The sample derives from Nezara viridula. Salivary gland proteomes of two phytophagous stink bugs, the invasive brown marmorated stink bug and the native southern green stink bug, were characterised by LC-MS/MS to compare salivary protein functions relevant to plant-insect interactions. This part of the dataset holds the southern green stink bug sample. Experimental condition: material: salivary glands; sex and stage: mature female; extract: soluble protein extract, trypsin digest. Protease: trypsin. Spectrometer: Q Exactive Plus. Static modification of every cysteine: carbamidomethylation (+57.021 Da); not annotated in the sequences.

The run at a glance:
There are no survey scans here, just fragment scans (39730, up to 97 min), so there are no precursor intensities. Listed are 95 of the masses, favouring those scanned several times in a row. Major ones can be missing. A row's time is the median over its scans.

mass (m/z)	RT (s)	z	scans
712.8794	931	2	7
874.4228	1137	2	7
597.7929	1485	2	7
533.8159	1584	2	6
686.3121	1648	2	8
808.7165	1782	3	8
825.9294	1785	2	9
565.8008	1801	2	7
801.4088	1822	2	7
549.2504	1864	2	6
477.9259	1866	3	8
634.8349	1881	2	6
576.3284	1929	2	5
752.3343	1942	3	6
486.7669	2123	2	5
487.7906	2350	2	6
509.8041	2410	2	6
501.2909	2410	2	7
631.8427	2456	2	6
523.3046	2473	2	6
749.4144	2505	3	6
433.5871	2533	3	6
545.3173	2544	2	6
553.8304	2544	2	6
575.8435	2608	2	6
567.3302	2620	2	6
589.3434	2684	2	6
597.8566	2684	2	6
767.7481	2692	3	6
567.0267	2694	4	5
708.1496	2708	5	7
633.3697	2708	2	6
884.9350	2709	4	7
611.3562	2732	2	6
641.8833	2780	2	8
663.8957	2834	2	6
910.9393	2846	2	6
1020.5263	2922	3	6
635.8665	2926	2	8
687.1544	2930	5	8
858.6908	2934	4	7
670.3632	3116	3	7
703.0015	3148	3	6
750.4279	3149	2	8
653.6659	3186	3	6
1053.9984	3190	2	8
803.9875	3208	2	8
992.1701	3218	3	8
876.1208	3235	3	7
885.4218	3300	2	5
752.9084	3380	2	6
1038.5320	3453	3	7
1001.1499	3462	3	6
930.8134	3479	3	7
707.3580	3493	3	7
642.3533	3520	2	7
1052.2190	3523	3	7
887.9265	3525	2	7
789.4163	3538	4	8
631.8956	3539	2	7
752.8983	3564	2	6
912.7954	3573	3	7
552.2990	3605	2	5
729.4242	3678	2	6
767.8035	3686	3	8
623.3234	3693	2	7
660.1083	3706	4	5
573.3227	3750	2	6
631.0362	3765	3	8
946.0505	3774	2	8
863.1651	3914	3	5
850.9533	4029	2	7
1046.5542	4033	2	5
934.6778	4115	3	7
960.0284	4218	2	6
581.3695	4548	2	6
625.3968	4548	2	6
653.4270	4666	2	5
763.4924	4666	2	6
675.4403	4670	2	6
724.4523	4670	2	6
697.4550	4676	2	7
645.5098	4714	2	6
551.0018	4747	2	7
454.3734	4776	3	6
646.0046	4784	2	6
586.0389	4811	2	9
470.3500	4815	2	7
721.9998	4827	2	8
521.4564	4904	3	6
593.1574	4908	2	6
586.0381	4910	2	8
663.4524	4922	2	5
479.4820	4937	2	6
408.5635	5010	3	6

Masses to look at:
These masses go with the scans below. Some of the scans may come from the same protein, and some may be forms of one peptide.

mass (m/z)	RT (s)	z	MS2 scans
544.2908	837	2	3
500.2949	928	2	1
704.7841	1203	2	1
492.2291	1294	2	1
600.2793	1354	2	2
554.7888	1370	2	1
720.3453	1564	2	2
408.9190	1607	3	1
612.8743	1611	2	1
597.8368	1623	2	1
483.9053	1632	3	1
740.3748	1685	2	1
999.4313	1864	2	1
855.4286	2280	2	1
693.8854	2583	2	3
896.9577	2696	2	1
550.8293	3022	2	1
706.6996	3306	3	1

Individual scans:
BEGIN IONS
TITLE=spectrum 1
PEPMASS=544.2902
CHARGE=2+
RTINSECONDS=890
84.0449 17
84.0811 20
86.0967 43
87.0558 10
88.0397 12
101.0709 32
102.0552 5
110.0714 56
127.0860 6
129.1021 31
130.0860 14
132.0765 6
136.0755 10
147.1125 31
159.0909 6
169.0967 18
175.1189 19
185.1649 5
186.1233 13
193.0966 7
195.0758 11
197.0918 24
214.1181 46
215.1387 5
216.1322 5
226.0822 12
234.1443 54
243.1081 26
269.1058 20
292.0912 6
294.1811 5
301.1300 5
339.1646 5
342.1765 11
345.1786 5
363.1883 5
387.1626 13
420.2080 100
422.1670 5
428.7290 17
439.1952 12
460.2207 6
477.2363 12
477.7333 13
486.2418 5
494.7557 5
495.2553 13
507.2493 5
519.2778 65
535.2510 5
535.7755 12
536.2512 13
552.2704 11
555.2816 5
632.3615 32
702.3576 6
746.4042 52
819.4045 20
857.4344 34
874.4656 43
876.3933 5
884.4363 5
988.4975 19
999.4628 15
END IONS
What each peak is: 147.11 y1, 234.14 y2, 363.19 y3, 420.21 y4, 519.28 y5, 632.36 y6, 746.40 y7, 874.47 y8, 988.50 y9, 494.76 y9^2+, 214.12 b2, 342.18 b3, 129.10 y1-H2O, 130.09 y1-NH3, 216.13 y2-H2O, 345.18 y3-H2O, 857.43 y8-NH3, 428.73 y8-H2O^2+, 486.24 y9-NH3^2+, 197.09 b2-NH3, 439.20 b4-NH3, 186.12 a2, 535.78 parent-NH3^2+, 243.11 NQ internal, 84.04 E-H2O immonium, 84.08 K-NH3 immonium, 86.10 L/I immonium, 87.06 N immonium, 101.07 Q immonium, 102.06 E immonium
Peptide call: VNQNLVGESK, 99%
Source protein: Uncharacterized protein (NEZAVI_LOCUS13578, A0A9P0HNH3)

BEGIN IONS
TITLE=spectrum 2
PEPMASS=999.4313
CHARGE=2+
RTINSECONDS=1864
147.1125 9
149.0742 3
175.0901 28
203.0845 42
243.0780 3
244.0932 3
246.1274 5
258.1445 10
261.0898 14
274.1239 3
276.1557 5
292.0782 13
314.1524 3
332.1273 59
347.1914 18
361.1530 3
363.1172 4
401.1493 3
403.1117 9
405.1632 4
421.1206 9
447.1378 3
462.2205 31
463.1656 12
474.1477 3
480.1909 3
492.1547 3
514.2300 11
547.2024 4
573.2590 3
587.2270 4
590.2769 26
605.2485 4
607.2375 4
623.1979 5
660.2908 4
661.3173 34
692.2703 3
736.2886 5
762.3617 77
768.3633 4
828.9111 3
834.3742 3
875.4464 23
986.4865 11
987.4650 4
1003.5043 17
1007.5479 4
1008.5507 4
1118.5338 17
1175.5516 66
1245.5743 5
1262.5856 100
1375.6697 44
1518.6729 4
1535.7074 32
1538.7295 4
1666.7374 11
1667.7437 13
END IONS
What each peak is: 147.11 y1, 276.16 y2, 347.19 y3, 462.22 y4, 590.28 y5, 661.32 y6, 762.36 y7, 875.45 y8, 1003.50 y9, 1118.53 y10, 1175.55 y11, 1262.59 y12, 1375.67 y13, 1535.71 y14, 1666.74 y15, 203.08 b2, 332.13 b3, 463.17 b4, 623.20 b5, 736.29 b6, 258.14 y2-H2O, 986.49 y9-NH3, 1518.67 y14-NH3, 175.09 a2, 243.08 ME-H2O internal, 244.09 DQ internal, 246.13 CL-CO internal, 261.09 ME internal, 274.12 CL internal, 292.08 MC internal, 361.15 CLS internal, 403.11 EMC-H2O internal, 405.16 MCL internal, 421.12 EMC internal, 1667.74 y15 isotope
Peptide call: AMEMCLSGDQITAQDAEK, 99%
Source protein: Probable enoyl-CoA hydratase, mitochondrial (NEZAVI_LOCUS7699, A0A9P0MLT3)

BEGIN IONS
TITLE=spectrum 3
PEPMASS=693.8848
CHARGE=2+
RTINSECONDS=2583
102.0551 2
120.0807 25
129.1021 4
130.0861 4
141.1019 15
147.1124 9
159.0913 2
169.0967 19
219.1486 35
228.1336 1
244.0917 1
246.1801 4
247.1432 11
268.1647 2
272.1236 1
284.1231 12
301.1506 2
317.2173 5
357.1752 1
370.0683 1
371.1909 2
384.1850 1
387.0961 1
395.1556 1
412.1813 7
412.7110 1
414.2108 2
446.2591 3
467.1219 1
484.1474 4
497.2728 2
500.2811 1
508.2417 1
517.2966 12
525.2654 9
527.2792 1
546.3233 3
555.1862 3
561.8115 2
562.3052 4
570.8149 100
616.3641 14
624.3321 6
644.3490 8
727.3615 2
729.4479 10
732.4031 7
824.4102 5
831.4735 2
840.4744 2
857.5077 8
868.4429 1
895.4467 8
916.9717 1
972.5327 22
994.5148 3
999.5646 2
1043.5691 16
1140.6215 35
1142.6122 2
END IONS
What each peak is: 147.11 y1, 246.18 y2, 317.22 y3, 446.26 y4, 517.30 y5, 616.36 y6, 729.45 y7, 857.51 y8, 972.53 y9, 1043.57 y10, 1140.62 y11, 570.81 y11^2+, 644.35 y12^2+, 247.14 b2, 129.10 y1-H2O, 130.09 y1-NH3, 840.47 y8-NH3, 561.81 y11-H2O^2+, 562.31 y11-NH3^2+, 219.15 a2, 141.10 PA-CO internal, 169.10 PA internal, 244.09 DQ internal, 272.12 AEA internal, 284.12 PAD internal, 357.18 DQL internal, 371.19 VAEA internal, 412.18 PADQ internal, 525.27 PADQL internal, 624.33 PADQLV internal, 102.06 E immonium, 120.08 F immonium
Peptide call: VFPADQLVAEAVK, 99%
Source protein: Probable enoyl-CoA hydratase, mitochondrial (NEZAVI_LOCUS7699, A0A9P0MLT3)

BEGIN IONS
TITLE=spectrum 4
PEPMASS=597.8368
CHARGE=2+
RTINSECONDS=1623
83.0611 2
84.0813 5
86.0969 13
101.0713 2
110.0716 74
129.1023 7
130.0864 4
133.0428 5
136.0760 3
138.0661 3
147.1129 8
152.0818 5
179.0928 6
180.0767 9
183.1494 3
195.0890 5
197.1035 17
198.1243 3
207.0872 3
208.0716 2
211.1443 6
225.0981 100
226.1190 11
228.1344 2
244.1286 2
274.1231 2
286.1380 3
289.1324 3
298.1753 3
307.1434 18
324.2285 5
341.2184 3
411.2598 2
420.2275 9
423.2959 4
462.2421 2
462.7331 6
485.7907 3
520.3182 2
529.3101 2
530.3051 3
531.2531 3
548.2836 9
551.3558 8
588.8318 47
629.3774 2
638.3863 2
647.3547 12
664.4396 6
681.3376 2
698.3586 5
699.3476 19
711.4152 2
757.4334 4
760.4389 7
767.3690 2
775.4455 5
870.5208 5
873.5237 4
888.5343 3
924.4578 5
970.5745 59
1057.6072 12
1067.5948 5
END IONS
What each peak is: 147.11 y1, 307.14 y2, 420.23 y3, 548.28 y4, 647.35 y5, 760.44 y6, 873.52 y7, 970.57 y8, 485.79 y8^2+, 1057.61 y9, 529.31 y9^2+, 225.10 b2, 775.45 b7, 888.53 b8, 129.10 y1-H2O, 130.09 y1-NH3, 289.13 y2-H2O, 207.09 b2-H2O, 530.31 b5-H2O, 629.38 b6-H2O, 757.43 b7-H2O, 870.52 b8-H2O, 197.10 a2, 588.83 parent-H2O^2+, 183.15 PL-CO internal, 211.14 PL internal, 228.13 VQ internal, 274.12 LC internal, 298.18 SPL internal, 324.23 PLI internal, 341.22 IVQ internal, 411.26 SPLI internal, 423.30 PLIV internal, 551.36 PLIVQ internal, 664.44 PLIVQL internal, 84.08 K-NH3 immonium, 86.10 L/I immonium, 101.07 Q immonium, 110.07 H immonium, 133.04 C(cam) immonium
Peptide call: HSPLIVQLCK, 99%
Source protein: Probable enoyl-CoA hydratase, mitochondrial (NEZAVI_LOCUS7699, A0A9P0MLT3)

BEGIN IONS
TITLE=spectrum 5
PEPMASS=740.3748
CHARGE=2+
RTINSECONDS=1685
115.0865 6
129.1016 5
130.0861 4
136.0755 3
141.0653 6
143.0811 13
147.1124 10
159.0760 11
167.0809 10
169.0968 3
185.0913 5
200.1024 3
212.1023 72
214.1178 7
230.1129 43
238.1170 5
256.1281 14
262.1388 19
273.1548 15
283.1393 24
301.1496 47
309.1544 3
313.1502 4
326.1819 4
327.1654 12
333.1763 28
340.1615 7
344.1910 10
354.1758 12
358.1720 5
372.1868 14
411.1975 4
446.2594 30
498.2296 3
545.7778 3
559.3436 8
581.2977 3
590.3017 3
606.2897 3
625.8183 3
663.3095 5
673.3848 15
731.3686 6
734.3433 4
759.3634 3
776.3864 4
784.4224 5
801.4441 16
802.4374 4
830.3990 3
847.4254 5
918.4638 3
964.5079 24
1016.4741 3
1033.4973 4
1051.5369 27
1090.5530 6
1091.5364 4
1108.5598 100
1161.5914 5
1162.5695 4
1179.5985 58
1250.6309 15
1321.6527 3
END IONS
What each peak is: 147.11 y1, 262.14 y2, 333.18 y3, 446.26 y4, 559.34 y5, 673.38 y6, 801.44 y7, 964.51 y8, 1051.54 y9, 1108.56 y10, 1179.60 y11, 590.30 y11^2+, 1250.63 y12, 625.82 y12^2+, 159.08 b2, 230.11 b3, 301.15 b4, 372.19 b5, 129.10 y1-H2O, 130.09 y1-NH3, 784.42 y7-NH3, 1090.55 y10-H2O, 1091.54 y10-NH3, 545.78 y10-H2O^2+, 1161.59 y11-H2O, 1162.57 y11-NH3, 581.30 y11-H2O^2+, 141.07 b2-H2O, 212.10 b3-H2O, 283.14 b4-H2O, 354.18 b5-H2O, 411.20 b6-H2O, 498.23 b7-H2O, 1016.47 b11-H2O, 273.15 a4, 344.19 a5, 731.37 parent-H2O^2+, 115.09 AA-CO internal, 143.08 AA internal, 200.10 AAG internal, 214.12 AAA internal, 136.08 Y immonium
Peptide call: ASAAAGSYQNILADK, 99%
Source protein: Probable enoyl-CoA hydratase, mitochondrial (NEZAVI_LOCUS7699, A0A9P0MLT3)

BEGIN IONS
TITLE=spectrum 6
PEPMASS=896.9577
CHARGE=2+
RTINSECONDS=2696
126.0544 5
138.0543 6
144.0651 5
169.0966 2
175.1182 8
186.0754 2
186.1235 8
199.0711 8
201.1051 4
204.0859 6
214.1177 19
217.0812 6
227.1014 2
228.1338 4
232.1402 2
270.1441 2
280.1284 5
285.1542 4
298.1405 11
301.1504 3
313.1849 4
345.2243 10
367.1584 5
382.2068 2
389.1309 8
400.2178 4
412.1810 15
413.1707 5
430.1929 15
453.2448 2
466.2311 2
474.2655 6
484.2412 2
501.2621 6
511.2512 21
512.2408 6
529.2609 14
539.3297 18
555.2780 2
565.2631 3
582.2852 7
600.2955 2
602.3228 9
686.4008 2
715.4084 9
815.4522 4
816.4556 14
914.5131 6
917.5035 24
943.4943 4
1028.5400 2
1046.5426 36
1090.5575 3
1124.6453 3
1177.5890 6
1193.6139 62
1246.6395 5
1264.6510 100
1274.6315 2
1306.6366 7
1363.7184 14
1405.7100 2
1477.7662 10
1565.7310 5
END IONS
What each peak is: 175.12 y1, 345.22 y3, 474.27 y4, 602.32 y5, 715.41 y6, 816.46 y7, 917.50 y8, 1046.54 y9, 1193.61 y10, 1264.65 y11, 1363.72 y12, 1477.77 y13, 217.08 b2, 430.19 b4, 529.26 b5, 600.30 b6, 1028.54 y9-H2O, 1246.64 y11-H2O, 199.07 b2-H2O, 298.14 b3-H2O, 412.18 b4-H2O, 511.25 b5-H2O, 582.29 b6-H2O, 501.26 a5, 186.12 VN-CO internal, 214.12 VN internal, 285.15 NVA internal, 301.15 SVN internal, 313.18 VNV internal, 400.22 SVNV internal
Peptide call: ESVNVAFETTLQEGLR, 99%
Source protein: Probable enoyl-CoA hydratase, mitochondrial (NEZAVI_LOCUS7699, A0A9P0MLT3)

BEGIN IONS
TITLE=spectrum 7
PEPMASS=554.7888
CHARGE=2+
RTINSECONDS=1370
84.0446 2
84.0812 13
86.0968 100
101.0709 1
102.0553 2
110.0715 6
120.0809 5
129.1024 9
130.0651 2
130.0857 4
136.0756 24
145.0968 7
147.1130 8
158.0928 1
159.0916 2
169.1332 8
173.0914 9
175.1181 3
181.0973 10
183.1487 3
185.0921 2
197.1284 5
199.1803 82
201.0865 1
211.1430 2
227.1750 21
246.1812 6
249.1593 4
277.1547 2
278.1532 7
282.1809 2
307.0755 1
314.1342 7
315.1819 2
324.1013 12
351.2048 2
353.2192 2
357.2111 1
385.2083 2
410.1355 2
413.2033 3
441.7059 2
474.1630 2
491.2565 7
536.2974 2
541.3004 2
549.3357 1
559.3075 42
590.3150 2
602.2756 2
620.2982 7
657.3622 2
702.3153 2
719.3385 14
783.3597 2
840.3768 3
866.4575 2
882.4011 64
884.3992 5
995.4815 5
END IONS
What each peak is: 147.11 y1, 246.18 y2, 559.31 y5, 719.34 y6, 882.40 y7, 441.71 y7^2+, 995.48 y8, 227.18 b2, 129.10 y1-H2O, 130.09 y1-NH3, 357.21 y3-H2O, 541.30 y5-H2O, 702.32 y6-NH3, 199.18 a2, 185.09 PS internal, 249.16 IY-CO internal, 277.15 IY internal, 314.13 PSE internal, 324.10 YC internal, 413.20 PSEV internal, 474.16 CPSE internal, 84.04 E-H2O immonium, 84.08 K-NH3 immonium, 86.10 L/I immonium, 102.06 E immonium, 136.08 Y immonium
Peptide call: IIYCPSEVK, 99%
Source protein: Uncharacterized protein (NEZAVI_LOCUS13578, A0A9P0HNH3)

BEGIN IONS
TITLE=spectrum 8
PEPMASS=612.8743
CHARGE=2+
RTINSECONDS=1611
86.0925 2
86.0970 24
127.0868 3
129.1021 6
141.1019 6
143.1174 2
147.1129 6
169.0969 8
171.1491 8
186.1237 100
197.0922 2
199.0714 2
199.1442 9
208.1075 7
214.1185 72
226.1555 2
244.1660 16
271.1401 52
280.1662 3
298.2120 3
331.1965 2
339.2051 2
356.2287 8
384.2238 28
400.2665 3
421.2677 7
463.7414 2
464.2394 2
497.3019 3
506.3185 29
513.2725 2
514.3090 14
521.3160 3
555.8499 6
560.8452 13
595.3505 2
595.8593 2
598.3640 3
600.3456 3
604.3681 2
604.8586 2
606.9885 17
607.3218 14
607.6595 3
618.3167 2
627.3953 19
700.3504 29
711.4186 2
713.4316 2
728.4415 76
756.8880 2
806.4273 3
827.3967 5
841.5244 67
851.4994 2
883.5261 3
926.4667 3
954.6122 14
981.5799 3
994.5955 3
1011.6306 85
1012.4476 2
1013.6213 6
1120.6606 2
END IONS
What each peak is: 147.11 y1, 244.17 y2, 400.27 y3, 514.31 y4, 627.40 y5, 728.44 y6, 841.52 y7, 421.27 y7^2+, 954.61 y8, 1011.63 y9, 506.32 y9^2+, 555.85 y10^2+, 214.12 b2, 271.14 b3, 384.22 b4, 981.58 b9, 129.10 y1-H2O, 226.16 y2-H2O, 711.42 y6-NH3, 994.60 y9-NH3, 197.09 b2-NH3, 186.12 a2, 356.23 a4, 86.10 L/I immonium
Peptide call: NVGLITLNRPK, 99%
Source protein: Probable enoyl-CoA hydratase, mitochondrial (NEZAVI_LOCUS7699, A0A9P0MLT3)

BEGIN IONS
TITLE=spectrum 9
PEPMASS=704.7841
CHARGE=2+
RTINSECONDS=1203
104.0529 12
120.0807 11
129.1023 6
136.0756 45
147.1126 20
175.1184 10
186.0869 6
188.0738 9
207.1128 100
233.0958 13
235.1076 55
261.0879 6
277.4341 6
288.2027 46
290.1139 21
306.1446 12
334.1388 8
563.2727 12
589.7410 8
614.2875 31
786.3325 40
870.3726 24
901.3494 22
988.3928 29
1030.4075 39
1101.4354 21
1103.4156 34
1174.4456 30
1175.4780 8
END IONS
What each peak is: 175.12 y1, 870.37 y7, 1030.41 y8, 1101.44 y9, 290.11 b3-H2O, 136.08 Y immonium
Peptide call: GSYACSCVEGYR, 90%
Source protein: EGF-like domain-containing protein (NEZAVI_LOCUS7690, A0A9P0H9I3)

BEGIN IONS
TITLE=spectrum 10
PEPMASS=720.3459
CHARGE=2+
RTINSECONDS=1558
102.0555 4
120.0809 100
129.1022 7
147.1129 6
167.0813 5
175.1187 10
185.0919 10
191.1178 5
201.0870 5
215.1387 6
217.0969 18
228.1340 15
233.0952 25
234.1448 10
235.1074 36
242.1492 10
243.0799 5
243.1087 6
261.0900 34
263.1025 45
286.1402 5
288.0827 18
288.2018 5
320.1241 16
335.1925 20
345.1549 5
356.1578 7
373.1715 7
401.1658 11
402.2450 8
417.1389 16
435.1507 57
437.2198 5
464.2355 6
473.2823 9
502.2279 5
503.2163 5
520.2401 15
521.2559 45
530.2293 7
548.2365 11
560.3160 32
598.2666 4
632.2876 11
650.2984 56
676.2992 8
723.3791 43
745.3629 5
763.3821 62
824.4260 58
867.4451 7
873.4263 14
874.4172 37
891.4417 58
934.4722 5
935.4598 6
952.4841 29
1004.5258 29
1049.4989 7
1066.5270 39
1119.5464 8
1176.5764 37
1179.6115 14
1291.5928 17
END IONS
What each peak is: 175.12 y1, 288.20 y2, 402.25 y3, 473.28 y4, 560.32 y5, 723.38 y6, 824.43 y7, 952.48 y8, 1066.53 y9, 1179.61 y10, 261.09 b2, 934.47 y8-H2O, 935.46 y8-NH3, 1049.50 y9-NH3, 243.08 b2-H2O, 598.27 b5-H2O, 102.06 a1, 233.10 a2
Peptide call: EMLNQTYSANIR, 90%
Source protein: Probable enoyl-CoA hydratase, mitochondrial (NEZAVI_LOCUS7699, A0A9P0MLT3)

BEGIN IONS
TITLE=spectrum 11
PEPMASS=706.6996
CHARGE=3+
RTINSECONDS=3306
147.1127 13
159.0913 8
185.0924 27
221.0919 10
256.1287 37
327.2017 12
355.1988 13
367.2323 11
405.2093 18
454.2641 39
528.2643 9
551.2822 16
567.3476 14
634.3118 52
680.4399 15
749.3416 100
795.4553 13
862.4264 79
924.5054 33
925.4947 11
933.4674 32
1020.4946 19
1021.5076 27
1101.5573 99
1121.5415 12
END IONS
What each peak is: 405.21 y3, 634.31 y5, 749.34 y6, 862.43 y7, 933.47 y8, 1020.49 y9, 1121.54 y10, 185.09 b2, 256.13 b3, 355.20 b4, 454.26 b5, 567.35 b6, 680.44 b7, 795.46 b8, 924.51 b9, 327.20 a4, 367.23 PAVV internal
Peptide call: SPAVVLLDEATSALDTQTER isolated at M+2, 99%
Source protein: ATP-binding cassette sub-family B member 6 (NEZAVI_LOCUS8648, A0A9P0HBB7)

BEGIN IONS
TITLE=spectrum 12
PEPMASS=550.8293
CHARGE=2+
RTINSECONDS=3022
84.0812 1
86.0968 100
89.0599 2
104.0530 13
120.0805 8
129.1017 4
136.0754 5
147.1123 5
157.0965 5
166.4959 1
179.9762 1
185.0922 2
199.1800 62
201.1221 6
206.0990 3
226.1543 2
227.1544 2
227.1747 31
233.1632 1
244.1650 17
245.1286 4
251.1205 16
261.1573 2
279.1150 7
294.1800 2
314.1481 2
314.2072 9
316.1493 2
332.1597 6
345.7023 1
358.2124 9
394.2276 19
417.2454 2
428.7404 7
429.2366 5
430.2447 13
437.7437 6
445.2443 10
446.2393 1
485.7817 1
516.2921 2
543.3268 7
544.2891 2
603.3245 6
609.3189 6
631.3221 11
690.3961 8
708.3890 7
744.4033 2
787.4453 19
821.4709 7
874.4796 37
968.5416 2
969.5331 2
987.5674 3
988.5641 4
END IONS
What each peak is: 147.11 y1, 244.17 y2, 430.24 y3, 543.33 y4, 690.40 y5, 345.70 y5^2+, 787.45 y6, 394.23 y6^2+, 874.48 y7, 437.74 y7^2+, 987.57 y8, 227.17 b2, 314.21 b3, 129.10 y1-H2O, 226.15 y2-H2O, 428.74 y7-H2O^2+, 199.18 a2, 157.10 SP-CO internal, 185.09 SP internal, 201.12 LS internal, 233.16 FL-CO internal, 245.13 PF internal, 261.16 FL internal, 314.15 SPF-H2O internal, 332.16 SPF internal, 358.21 PFL internal, 445.24 LSPF internal, 544.29 PFLW internal, 84.08 K-NH3 immonium, 86.10 L/I immonium, 120.08 F immonium
Peptide call: ILSPFLWPK, 99%
Source protein: ATP-binding cassette sub-family B member 6 (NEZAVI_LOCUS8648, A0A9P0HBB7)

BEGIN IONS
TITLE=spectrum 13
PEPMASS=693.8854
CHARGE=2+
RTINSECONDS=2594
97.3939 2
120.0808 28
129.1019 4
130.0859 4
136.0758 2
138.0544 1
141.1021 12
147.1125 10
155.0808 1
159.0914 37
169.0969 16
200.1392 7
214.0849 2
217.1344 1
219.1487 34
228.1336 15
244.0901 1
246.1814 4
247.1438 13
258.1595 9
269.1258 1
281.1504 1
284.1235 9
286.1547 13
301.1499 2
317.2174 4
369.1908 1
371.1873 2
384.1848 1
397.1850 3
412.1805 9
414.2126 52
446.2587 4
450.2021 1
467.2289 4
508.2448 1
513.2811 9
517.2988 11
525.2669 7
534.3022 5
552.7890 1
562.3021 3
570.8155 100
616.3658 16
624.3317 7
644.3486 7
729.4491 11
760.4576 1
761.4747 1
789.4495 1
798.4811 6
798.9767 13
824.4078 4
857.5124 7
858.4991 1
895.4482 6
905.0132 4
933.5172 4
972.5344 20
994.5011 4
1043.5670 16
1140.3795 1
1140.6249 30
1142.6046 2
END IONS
Same precursor as scan 3 and at about the same time. Recurring here: scan 3's y6, y7, y8, y9, y10, y11, y11^2+ and y12^2+.
What each peak is: 147.11 y1, 246.18 y2, 317.22 y3, 446.26 y4, 517.30 y5, 616.37 y6, 729.45 y7, 857.51 y8, 972.53 y9, 1043.57 y10, 1140.62 y11, 570.82 y11^2+, 644.35 y12^2+, 247.14 b2, 129.10 y1-H2O, 130.09 y1-NH3, 513.28 y10-H2O^2+, 562.30 y11-NH3^2+, 219.15 a2, 141.10 PA-CO internal, 169.10 PA internal, 244.09 DQ internal, 284.12 PAD internal, 412.18 PADQ internal, 525.27 PADQL internal, 624.33 PADQLV internal, 120.08 F immonium
Peptide call: VFPADQLVAEAVK, 99%
Source protein: Probable enoyl-CoA hydratase, mitochondrial (NEZAVI_LOCUS7699, A0A9P0MLT3)

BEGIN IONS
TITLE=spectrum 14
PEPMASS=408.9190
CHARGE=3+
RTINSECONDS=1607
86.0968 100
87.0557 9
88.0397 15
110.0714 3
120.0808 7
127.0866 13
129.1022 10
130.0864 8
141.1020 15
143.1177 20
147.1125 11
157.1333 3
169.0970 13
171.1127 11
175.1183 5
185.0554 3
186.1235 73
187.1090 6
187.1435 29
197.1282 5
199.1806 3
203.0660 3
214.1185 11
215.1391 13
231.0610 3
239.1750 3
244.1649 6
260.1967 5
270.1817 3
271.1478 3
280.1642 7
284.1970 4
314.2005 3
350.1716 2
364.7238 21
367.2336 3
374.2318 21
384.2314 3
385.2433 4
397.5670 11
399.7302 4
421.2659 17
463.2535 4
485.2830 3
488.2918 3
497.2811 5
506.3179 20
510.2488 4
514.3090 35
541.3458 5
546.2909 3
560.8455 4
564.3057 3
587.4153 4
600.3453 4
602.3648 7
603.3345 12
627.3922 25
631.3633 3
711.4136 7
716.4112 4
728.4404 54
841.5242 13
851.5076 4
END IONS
The same neutral mass as scan 8, at another charge and at about the same time. Shared peaks include that scan's y1, y2, y4, y5, y6, y7, y7^2+ and y9^2+.
What each peak is: 147.11 y1, 244.16 y2, 514.31 y4, 627.39 y5, 314.20 y5^2+, 728.44 y6, 364.72 y6^2+, 841.52 y7, 421.27 y7^2+, 506.32 y9^2+, 214.12 b2, 129.10 y1-H2O, 130.09 y1-NH3, 497.28 y4-NH3, 711.41 y6-NH3, 87.06 a1, 186.12 a2, 143.12 GL-CO internal, 171.11 GL internal, 187.14 IT-CO internal, 197.13 IT-H2O internal, 215.14 IT internal, 270.18 VGL internal, 284.20 GLI internal, 385.24 GLIT internal, 485.28 TLNR internal, 86.10 L/I immonium
Peptide call: NVGLITLNRPK, 99%
Source protein: Probable enoyl-CoA hydratase, mitochondrial (NEZAVI_LOCUS7699, A0A9P0MLT3)

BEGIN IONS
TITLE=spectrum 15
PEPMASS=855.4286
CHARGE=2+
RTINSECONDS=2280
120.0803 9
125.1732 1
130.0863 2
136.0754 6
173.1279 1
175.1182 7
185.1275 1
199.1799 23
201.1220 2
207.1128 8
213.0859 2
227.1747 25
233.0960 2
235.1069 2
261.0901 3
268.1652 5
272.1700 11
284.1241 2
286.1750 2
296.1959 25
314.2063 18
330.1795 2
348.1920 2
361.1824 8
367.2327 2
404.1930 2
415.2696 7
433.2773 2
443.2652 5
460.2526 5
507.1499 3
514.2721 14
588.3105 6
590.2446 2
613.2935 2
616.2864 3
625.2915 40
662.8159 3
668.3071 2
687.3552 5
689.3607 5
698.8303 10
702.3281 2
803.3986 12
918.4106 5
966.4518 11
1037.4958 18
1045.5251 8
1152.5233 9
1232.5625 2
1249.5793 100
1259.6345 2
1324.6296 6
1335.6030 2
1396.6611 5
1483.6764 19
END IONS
What each peak is: 175.12 y1, 361.18 y3, 460.25 y4, 588.31 y5, 689.36 y6, 803.40 y7, 966.45 y8, 1037.50 y9, 1152.52 y10, 1249.58 y11, 625.29 y11^2+, 698.83 y12^2+, 1483.68 y13, 227.17 b2, 314.21 b3, 1232.56 y11-NH3, 616.29 y11-H2O^2+, 296.20 b3-H2O, 443.27 b4-H2O, 199.18 a2, 173.13 LS-CO internal, 201.12 LS internal, 207.11 SF-CO internal, 213.09 PD internal, 235.11 SF internal, 284.12 PDA internal, 330.18 LSF-H2O internal, 348.19 LSF internal, 120.08 F immonium, 136.08 Y immonium
Peptide call: ILSFPDAYNTQVGER, 99%
Source protein: ATP-binding cassette sub-family B member 6 (NEZAVI_LOCUS8648, A0A9P0HBB7)

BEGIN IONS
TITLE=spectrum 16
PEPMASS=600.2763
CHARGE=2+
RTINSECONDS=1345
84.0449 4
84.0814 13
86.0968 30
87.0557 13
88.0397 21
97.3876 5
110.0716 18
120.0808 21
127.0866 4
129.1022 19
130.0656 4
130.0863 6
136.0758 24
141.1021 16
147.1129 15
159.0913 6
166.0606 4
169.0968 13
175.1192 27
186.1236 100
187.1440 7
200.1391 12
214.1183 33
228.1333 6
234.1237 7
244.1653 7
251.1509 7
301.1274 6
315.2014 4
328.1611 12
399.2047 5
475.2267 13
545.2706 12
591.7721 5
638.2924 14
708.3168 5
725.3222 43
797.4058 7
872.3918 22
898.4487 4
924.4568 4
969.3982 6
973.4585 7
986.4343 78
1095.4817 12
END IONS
What each peak is: 175.12 y1, 638.29 y5, 872.39 y7, 986.43 y8, 214.12 b2, 328.16 b3, 475.23 b4, 725.32 b6, 969.40 y8-NH3, 87.06 a1, 186.12 a2, 88.04 D immonium, 120.08 F immonium, 136.08 Y immonium
Peptide call: NVNFSYNADR, 99%
Source protein: ATP-binding cassette sub-family B member 6 (NEZAVI_LOCUS8648, A0A9P0HBB7)

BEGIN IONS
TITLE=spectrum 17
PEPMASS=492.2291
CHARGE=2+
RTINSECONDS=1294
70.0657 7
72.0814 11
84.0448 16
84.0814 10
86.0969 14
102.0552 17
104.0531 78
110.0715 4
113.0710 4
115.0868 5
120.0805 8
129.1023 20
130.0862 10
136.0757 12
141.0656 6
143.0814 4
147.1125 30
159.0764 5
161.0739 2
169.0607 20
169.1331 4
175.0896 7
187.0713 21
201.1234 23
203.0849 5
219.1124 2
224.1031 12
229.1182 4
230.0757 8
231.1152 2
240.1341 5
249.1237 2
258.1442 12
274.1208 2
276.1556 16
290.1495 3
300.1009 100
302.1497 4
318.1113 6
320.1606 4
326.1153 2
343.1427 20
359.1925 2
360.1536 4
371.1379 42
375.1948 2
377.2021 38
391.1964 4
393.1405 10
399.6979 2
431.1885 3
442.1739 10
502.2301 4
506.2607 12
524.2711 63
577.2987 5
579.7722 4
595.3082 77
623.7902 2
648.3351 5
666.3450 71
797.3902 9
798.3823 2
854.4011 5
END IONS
What each peak is: 147.11 y1, 276.16 y2, 377.20 y3, 524.27 y4, 595.31 y5, 666.35 y6, 797.39 y7, 854.40 y8, 187.07 b2, 318.11 b3, 129.10 y1-H2O, 130.09 y1-NH3, 258.14 y2-H2O, 359.19 y3-H2O, 506.26 y4-H2O, 577.30 y5-H2O, 648.34 y6-H2O, 169.06 b2-H2O, 300.10 b3-H2O, 371.14 b4-H2O, 442.17 b5-H2O, 102.06 a1, 159.08 a2, 115.09 AA-CO internal, 143.08 AA internal, 175.09 MA-CO internal, 203.08 MA internal, 219.11 AF internal, 249.12 FT internal, 274.12 MAA internal, 290.15 AAF internal, 302.15 AFT-H2O internal, 320.16 AFT internal, 391.20 AAFT internal, 84.04 E-H2O immonium, 84.08 K-NH3 immonium, 104.05 M immonium, 120.08 F immonium
Peptide call: EGMAAFTEK, 99%
Source protein: Probable enoyl-CoA hydratase, mitochondrial (NEZAVI_LOCUS7699, A0A9P0MLT3)

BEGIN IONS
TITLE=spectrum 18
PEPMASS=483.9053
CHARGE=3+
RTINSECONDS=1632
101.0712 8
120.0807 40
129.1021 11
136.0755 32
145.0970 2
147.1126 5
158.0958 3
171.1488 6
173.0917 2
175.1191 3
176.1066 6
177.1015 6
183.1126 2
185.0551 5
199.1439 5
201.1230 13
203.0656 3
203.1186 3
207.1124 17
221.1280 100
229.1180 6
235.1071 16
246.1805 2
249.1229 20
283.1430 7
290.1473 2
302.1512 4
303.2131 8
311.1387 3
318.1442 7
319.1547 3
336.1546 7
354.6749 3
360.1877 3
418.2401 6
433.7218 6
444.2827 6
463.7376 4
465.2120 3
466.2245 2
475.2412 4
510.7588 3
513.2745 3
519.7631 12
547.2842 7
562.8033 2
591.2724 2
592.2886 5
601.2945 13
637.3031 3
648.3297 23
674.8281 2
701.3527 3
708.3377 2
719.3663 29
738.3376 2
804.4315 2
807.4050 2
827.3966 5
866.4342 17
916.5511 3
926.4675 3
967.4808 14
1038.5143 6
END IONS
What each peak is: 147.11 y1, 303.21 y2, 418.24 y3, 547.28 y4, 648.33 y5, 719.37 y6, 360.19 y6^2+, 866.43 y7, 433.72 y7^2+, 967.48 y8, 1038.51 y9, 519.76 y9^2+, 601.29 y10^2+, 674.83 y11^2+, 249.12 b2, 129.10 y1-H2O, 701.35 y6-H2O, 475.24 y8-H2O^2+, 510.76 y9-H2O^2+, 592.29 y10-H2O^2+, 465.21 b4-H2O, 221.13 a2, 145.10 AT-CO internal, 173.09 AT internal, 207.11 YA-CO internal, 235.11 YA internal, 283.14 FY-CO internal, 311.14 FY internal, 318.14 YAT-H2O internal, 336.15 YAT internal, 120.08 F immonium, 136.08 Y immonium
Peptide call: TFYATFATEDRK, 99%
Source protein: Probable enoyl-CoA hydratase, mitochondrial (NEZAVI_LOCUS7699, A0A9P0MLT3)

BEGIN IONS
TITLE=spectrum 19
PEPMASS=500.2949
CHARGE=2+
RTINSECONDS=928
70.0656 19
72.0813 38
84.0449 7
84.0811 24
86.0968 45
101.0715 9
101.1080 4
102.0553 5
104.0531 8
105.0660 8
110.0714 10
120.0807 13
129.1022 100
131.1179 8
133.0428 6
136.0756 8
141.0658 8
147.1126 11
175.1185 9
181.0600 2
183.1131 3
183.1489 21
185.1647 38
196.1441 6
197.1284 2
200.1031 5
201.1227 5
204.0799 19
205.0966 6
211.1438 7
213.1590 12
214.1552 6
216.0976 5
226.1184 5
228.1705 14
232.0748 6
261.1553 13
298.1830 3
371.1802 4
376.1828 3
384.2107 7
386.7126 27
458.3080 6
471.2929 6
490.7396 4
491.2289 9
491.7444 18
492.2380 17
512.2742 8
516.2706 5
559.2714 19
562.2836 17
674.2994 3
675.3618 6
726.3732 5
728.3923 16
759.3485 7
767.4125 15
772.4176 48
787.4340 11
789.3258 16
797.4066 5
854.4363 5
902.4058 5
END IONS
What each peak is: 147.11 y1, 261.16 y2, 376.18 y3, 562.28 y5, 675.36 y6, 772.42 y7, 386.71 y7^2+, 228.17 b2, 129.10 y1-H2O, 211.14 b2-NH3, 101.11 a1, 512.27 PISVD internal, 70.07 P immonium, 72.08 V immonium, 84.08 K-NH3 immonium, 86.10 L/I immonium
Peptide call: KVPISVDNK, 99%
Source protein: Uncharacterized protein (NEZAVI_LOCUS13578, A0A9P0HNH3)
Probable co-eluting peptide: VLDDPEDAK, charge 2, m/z 501.24; its peaks: 213.16 b2, 559.27 y5, 674.30 y6, 789.33 y7, 902.41 y8

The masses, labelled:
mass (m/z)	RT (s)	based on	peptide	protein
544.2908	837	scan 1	VNQNLVGESK	Uncharacterized protein (A0A9P0HNH3)
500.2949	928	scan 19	KVPISVDNK	Uncharacterized protein (A0A9P0HNH3)
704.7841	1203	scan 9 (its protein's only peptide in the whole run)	GSYACSCVEGYR	EGF-like domain-containing protein (A0A9P0H9I3) (rests on one peptide)
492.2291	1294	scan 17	EGMAAFTEK	Probable enoyl-CoA hydratase, mitochondrial (A0A9P0MLT3)
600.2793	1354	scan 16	NVNFSYNADR	ATP-binding cassette sub-family B member 6 (A0A9P0HBB7)
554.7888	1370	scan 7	IIYCPSEVK	Uncharacterized protein (A0A9P0HNH3)
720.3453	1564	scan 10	EMLNQTYSANIR	Probable enoyl-CoA hydratase, mitochondrial (A0A9P0MLT3)
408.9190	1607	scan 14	NVGLITLNRPK	Probable enoyl-CoA hydratase, mitochondrial (A0A9P0MLT3)
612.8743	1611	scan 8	NVGLITLNRPK	Probable enoyl-CoA hydratase, mitochondrial (A0A9P0MLT3)
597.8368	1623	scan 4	HSPLIVQLCK	Probable enoyl-CoA hydratase, mitochondrial (A0A9P0MLT3)
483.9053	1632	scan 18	TFYATFATEDRK	Probable enoyl-CoA hydratase, mitochondrial (A0A9P0MLT3)
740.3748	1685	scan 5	ASAAAGSYQNILADK	Probable enoyl-CoA hydratase, mitochondrial (A0A9P0MLT3)
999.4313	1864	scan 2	AMEMCLSGDQITAQDAEK	Probable enoyl-CoA hydratase, mitochondrial (A0A9P0MLT3)
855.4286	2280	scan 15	ILSFPDAYNTQVGER	ATP-binding cassette sub-family B member 6 (A0A9P0HBB7)
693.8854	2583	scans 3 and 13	VFPADQLVAEAVK	Probable enoyl-CoA hydratase, mitochondrial (A0A9P0MLT3)
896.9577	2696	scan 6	ESVNVAFETTLQEGLR	Probable enoyl-CoA hydratase, mitochondrial (A0A9P0MLT3)
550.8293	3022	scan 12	ILSPFLWPK	ATP-binding cassette sub-family B member 6 (A0A9P0HBB7)
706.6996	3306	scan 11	SPAVVLLDEATSALDTQTER isolated at M+2	ATP-binding cassette sub-family B member 6 (A0A9P0HBB7)

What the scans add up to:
- Scans 1, 7 and 19: 3 peptides of Uncharacterized protein (NEZAVI_LOCUS13578, A0A9P0HNH3). These scans cover residues 59-67, 187-195 and 259-268 of its 519 residues.
- Scans 2, 3, 4, 5, 6, 8, 10, 13, 14, 17 and 18: 9 peptides of Probable enoyl-CoA hydratase, mitochondrial (NEZAVI_LOCUS7699, A0A9P0MLT3). These scans cover residues 29-43, 49-59, 105-116, 191-208, 215-227, 235-260 and 265-285 of its 293 residues.
- Scans 11, 12, 15 and 16: 4 peptides of ATP-binding cassette sub-family B member 6 (NEZAVI_LOCUS8648, A0A9P0HBB7). These scans cover residues 238-246, 583-592, 698-712 and 733-752 of its 834 residues.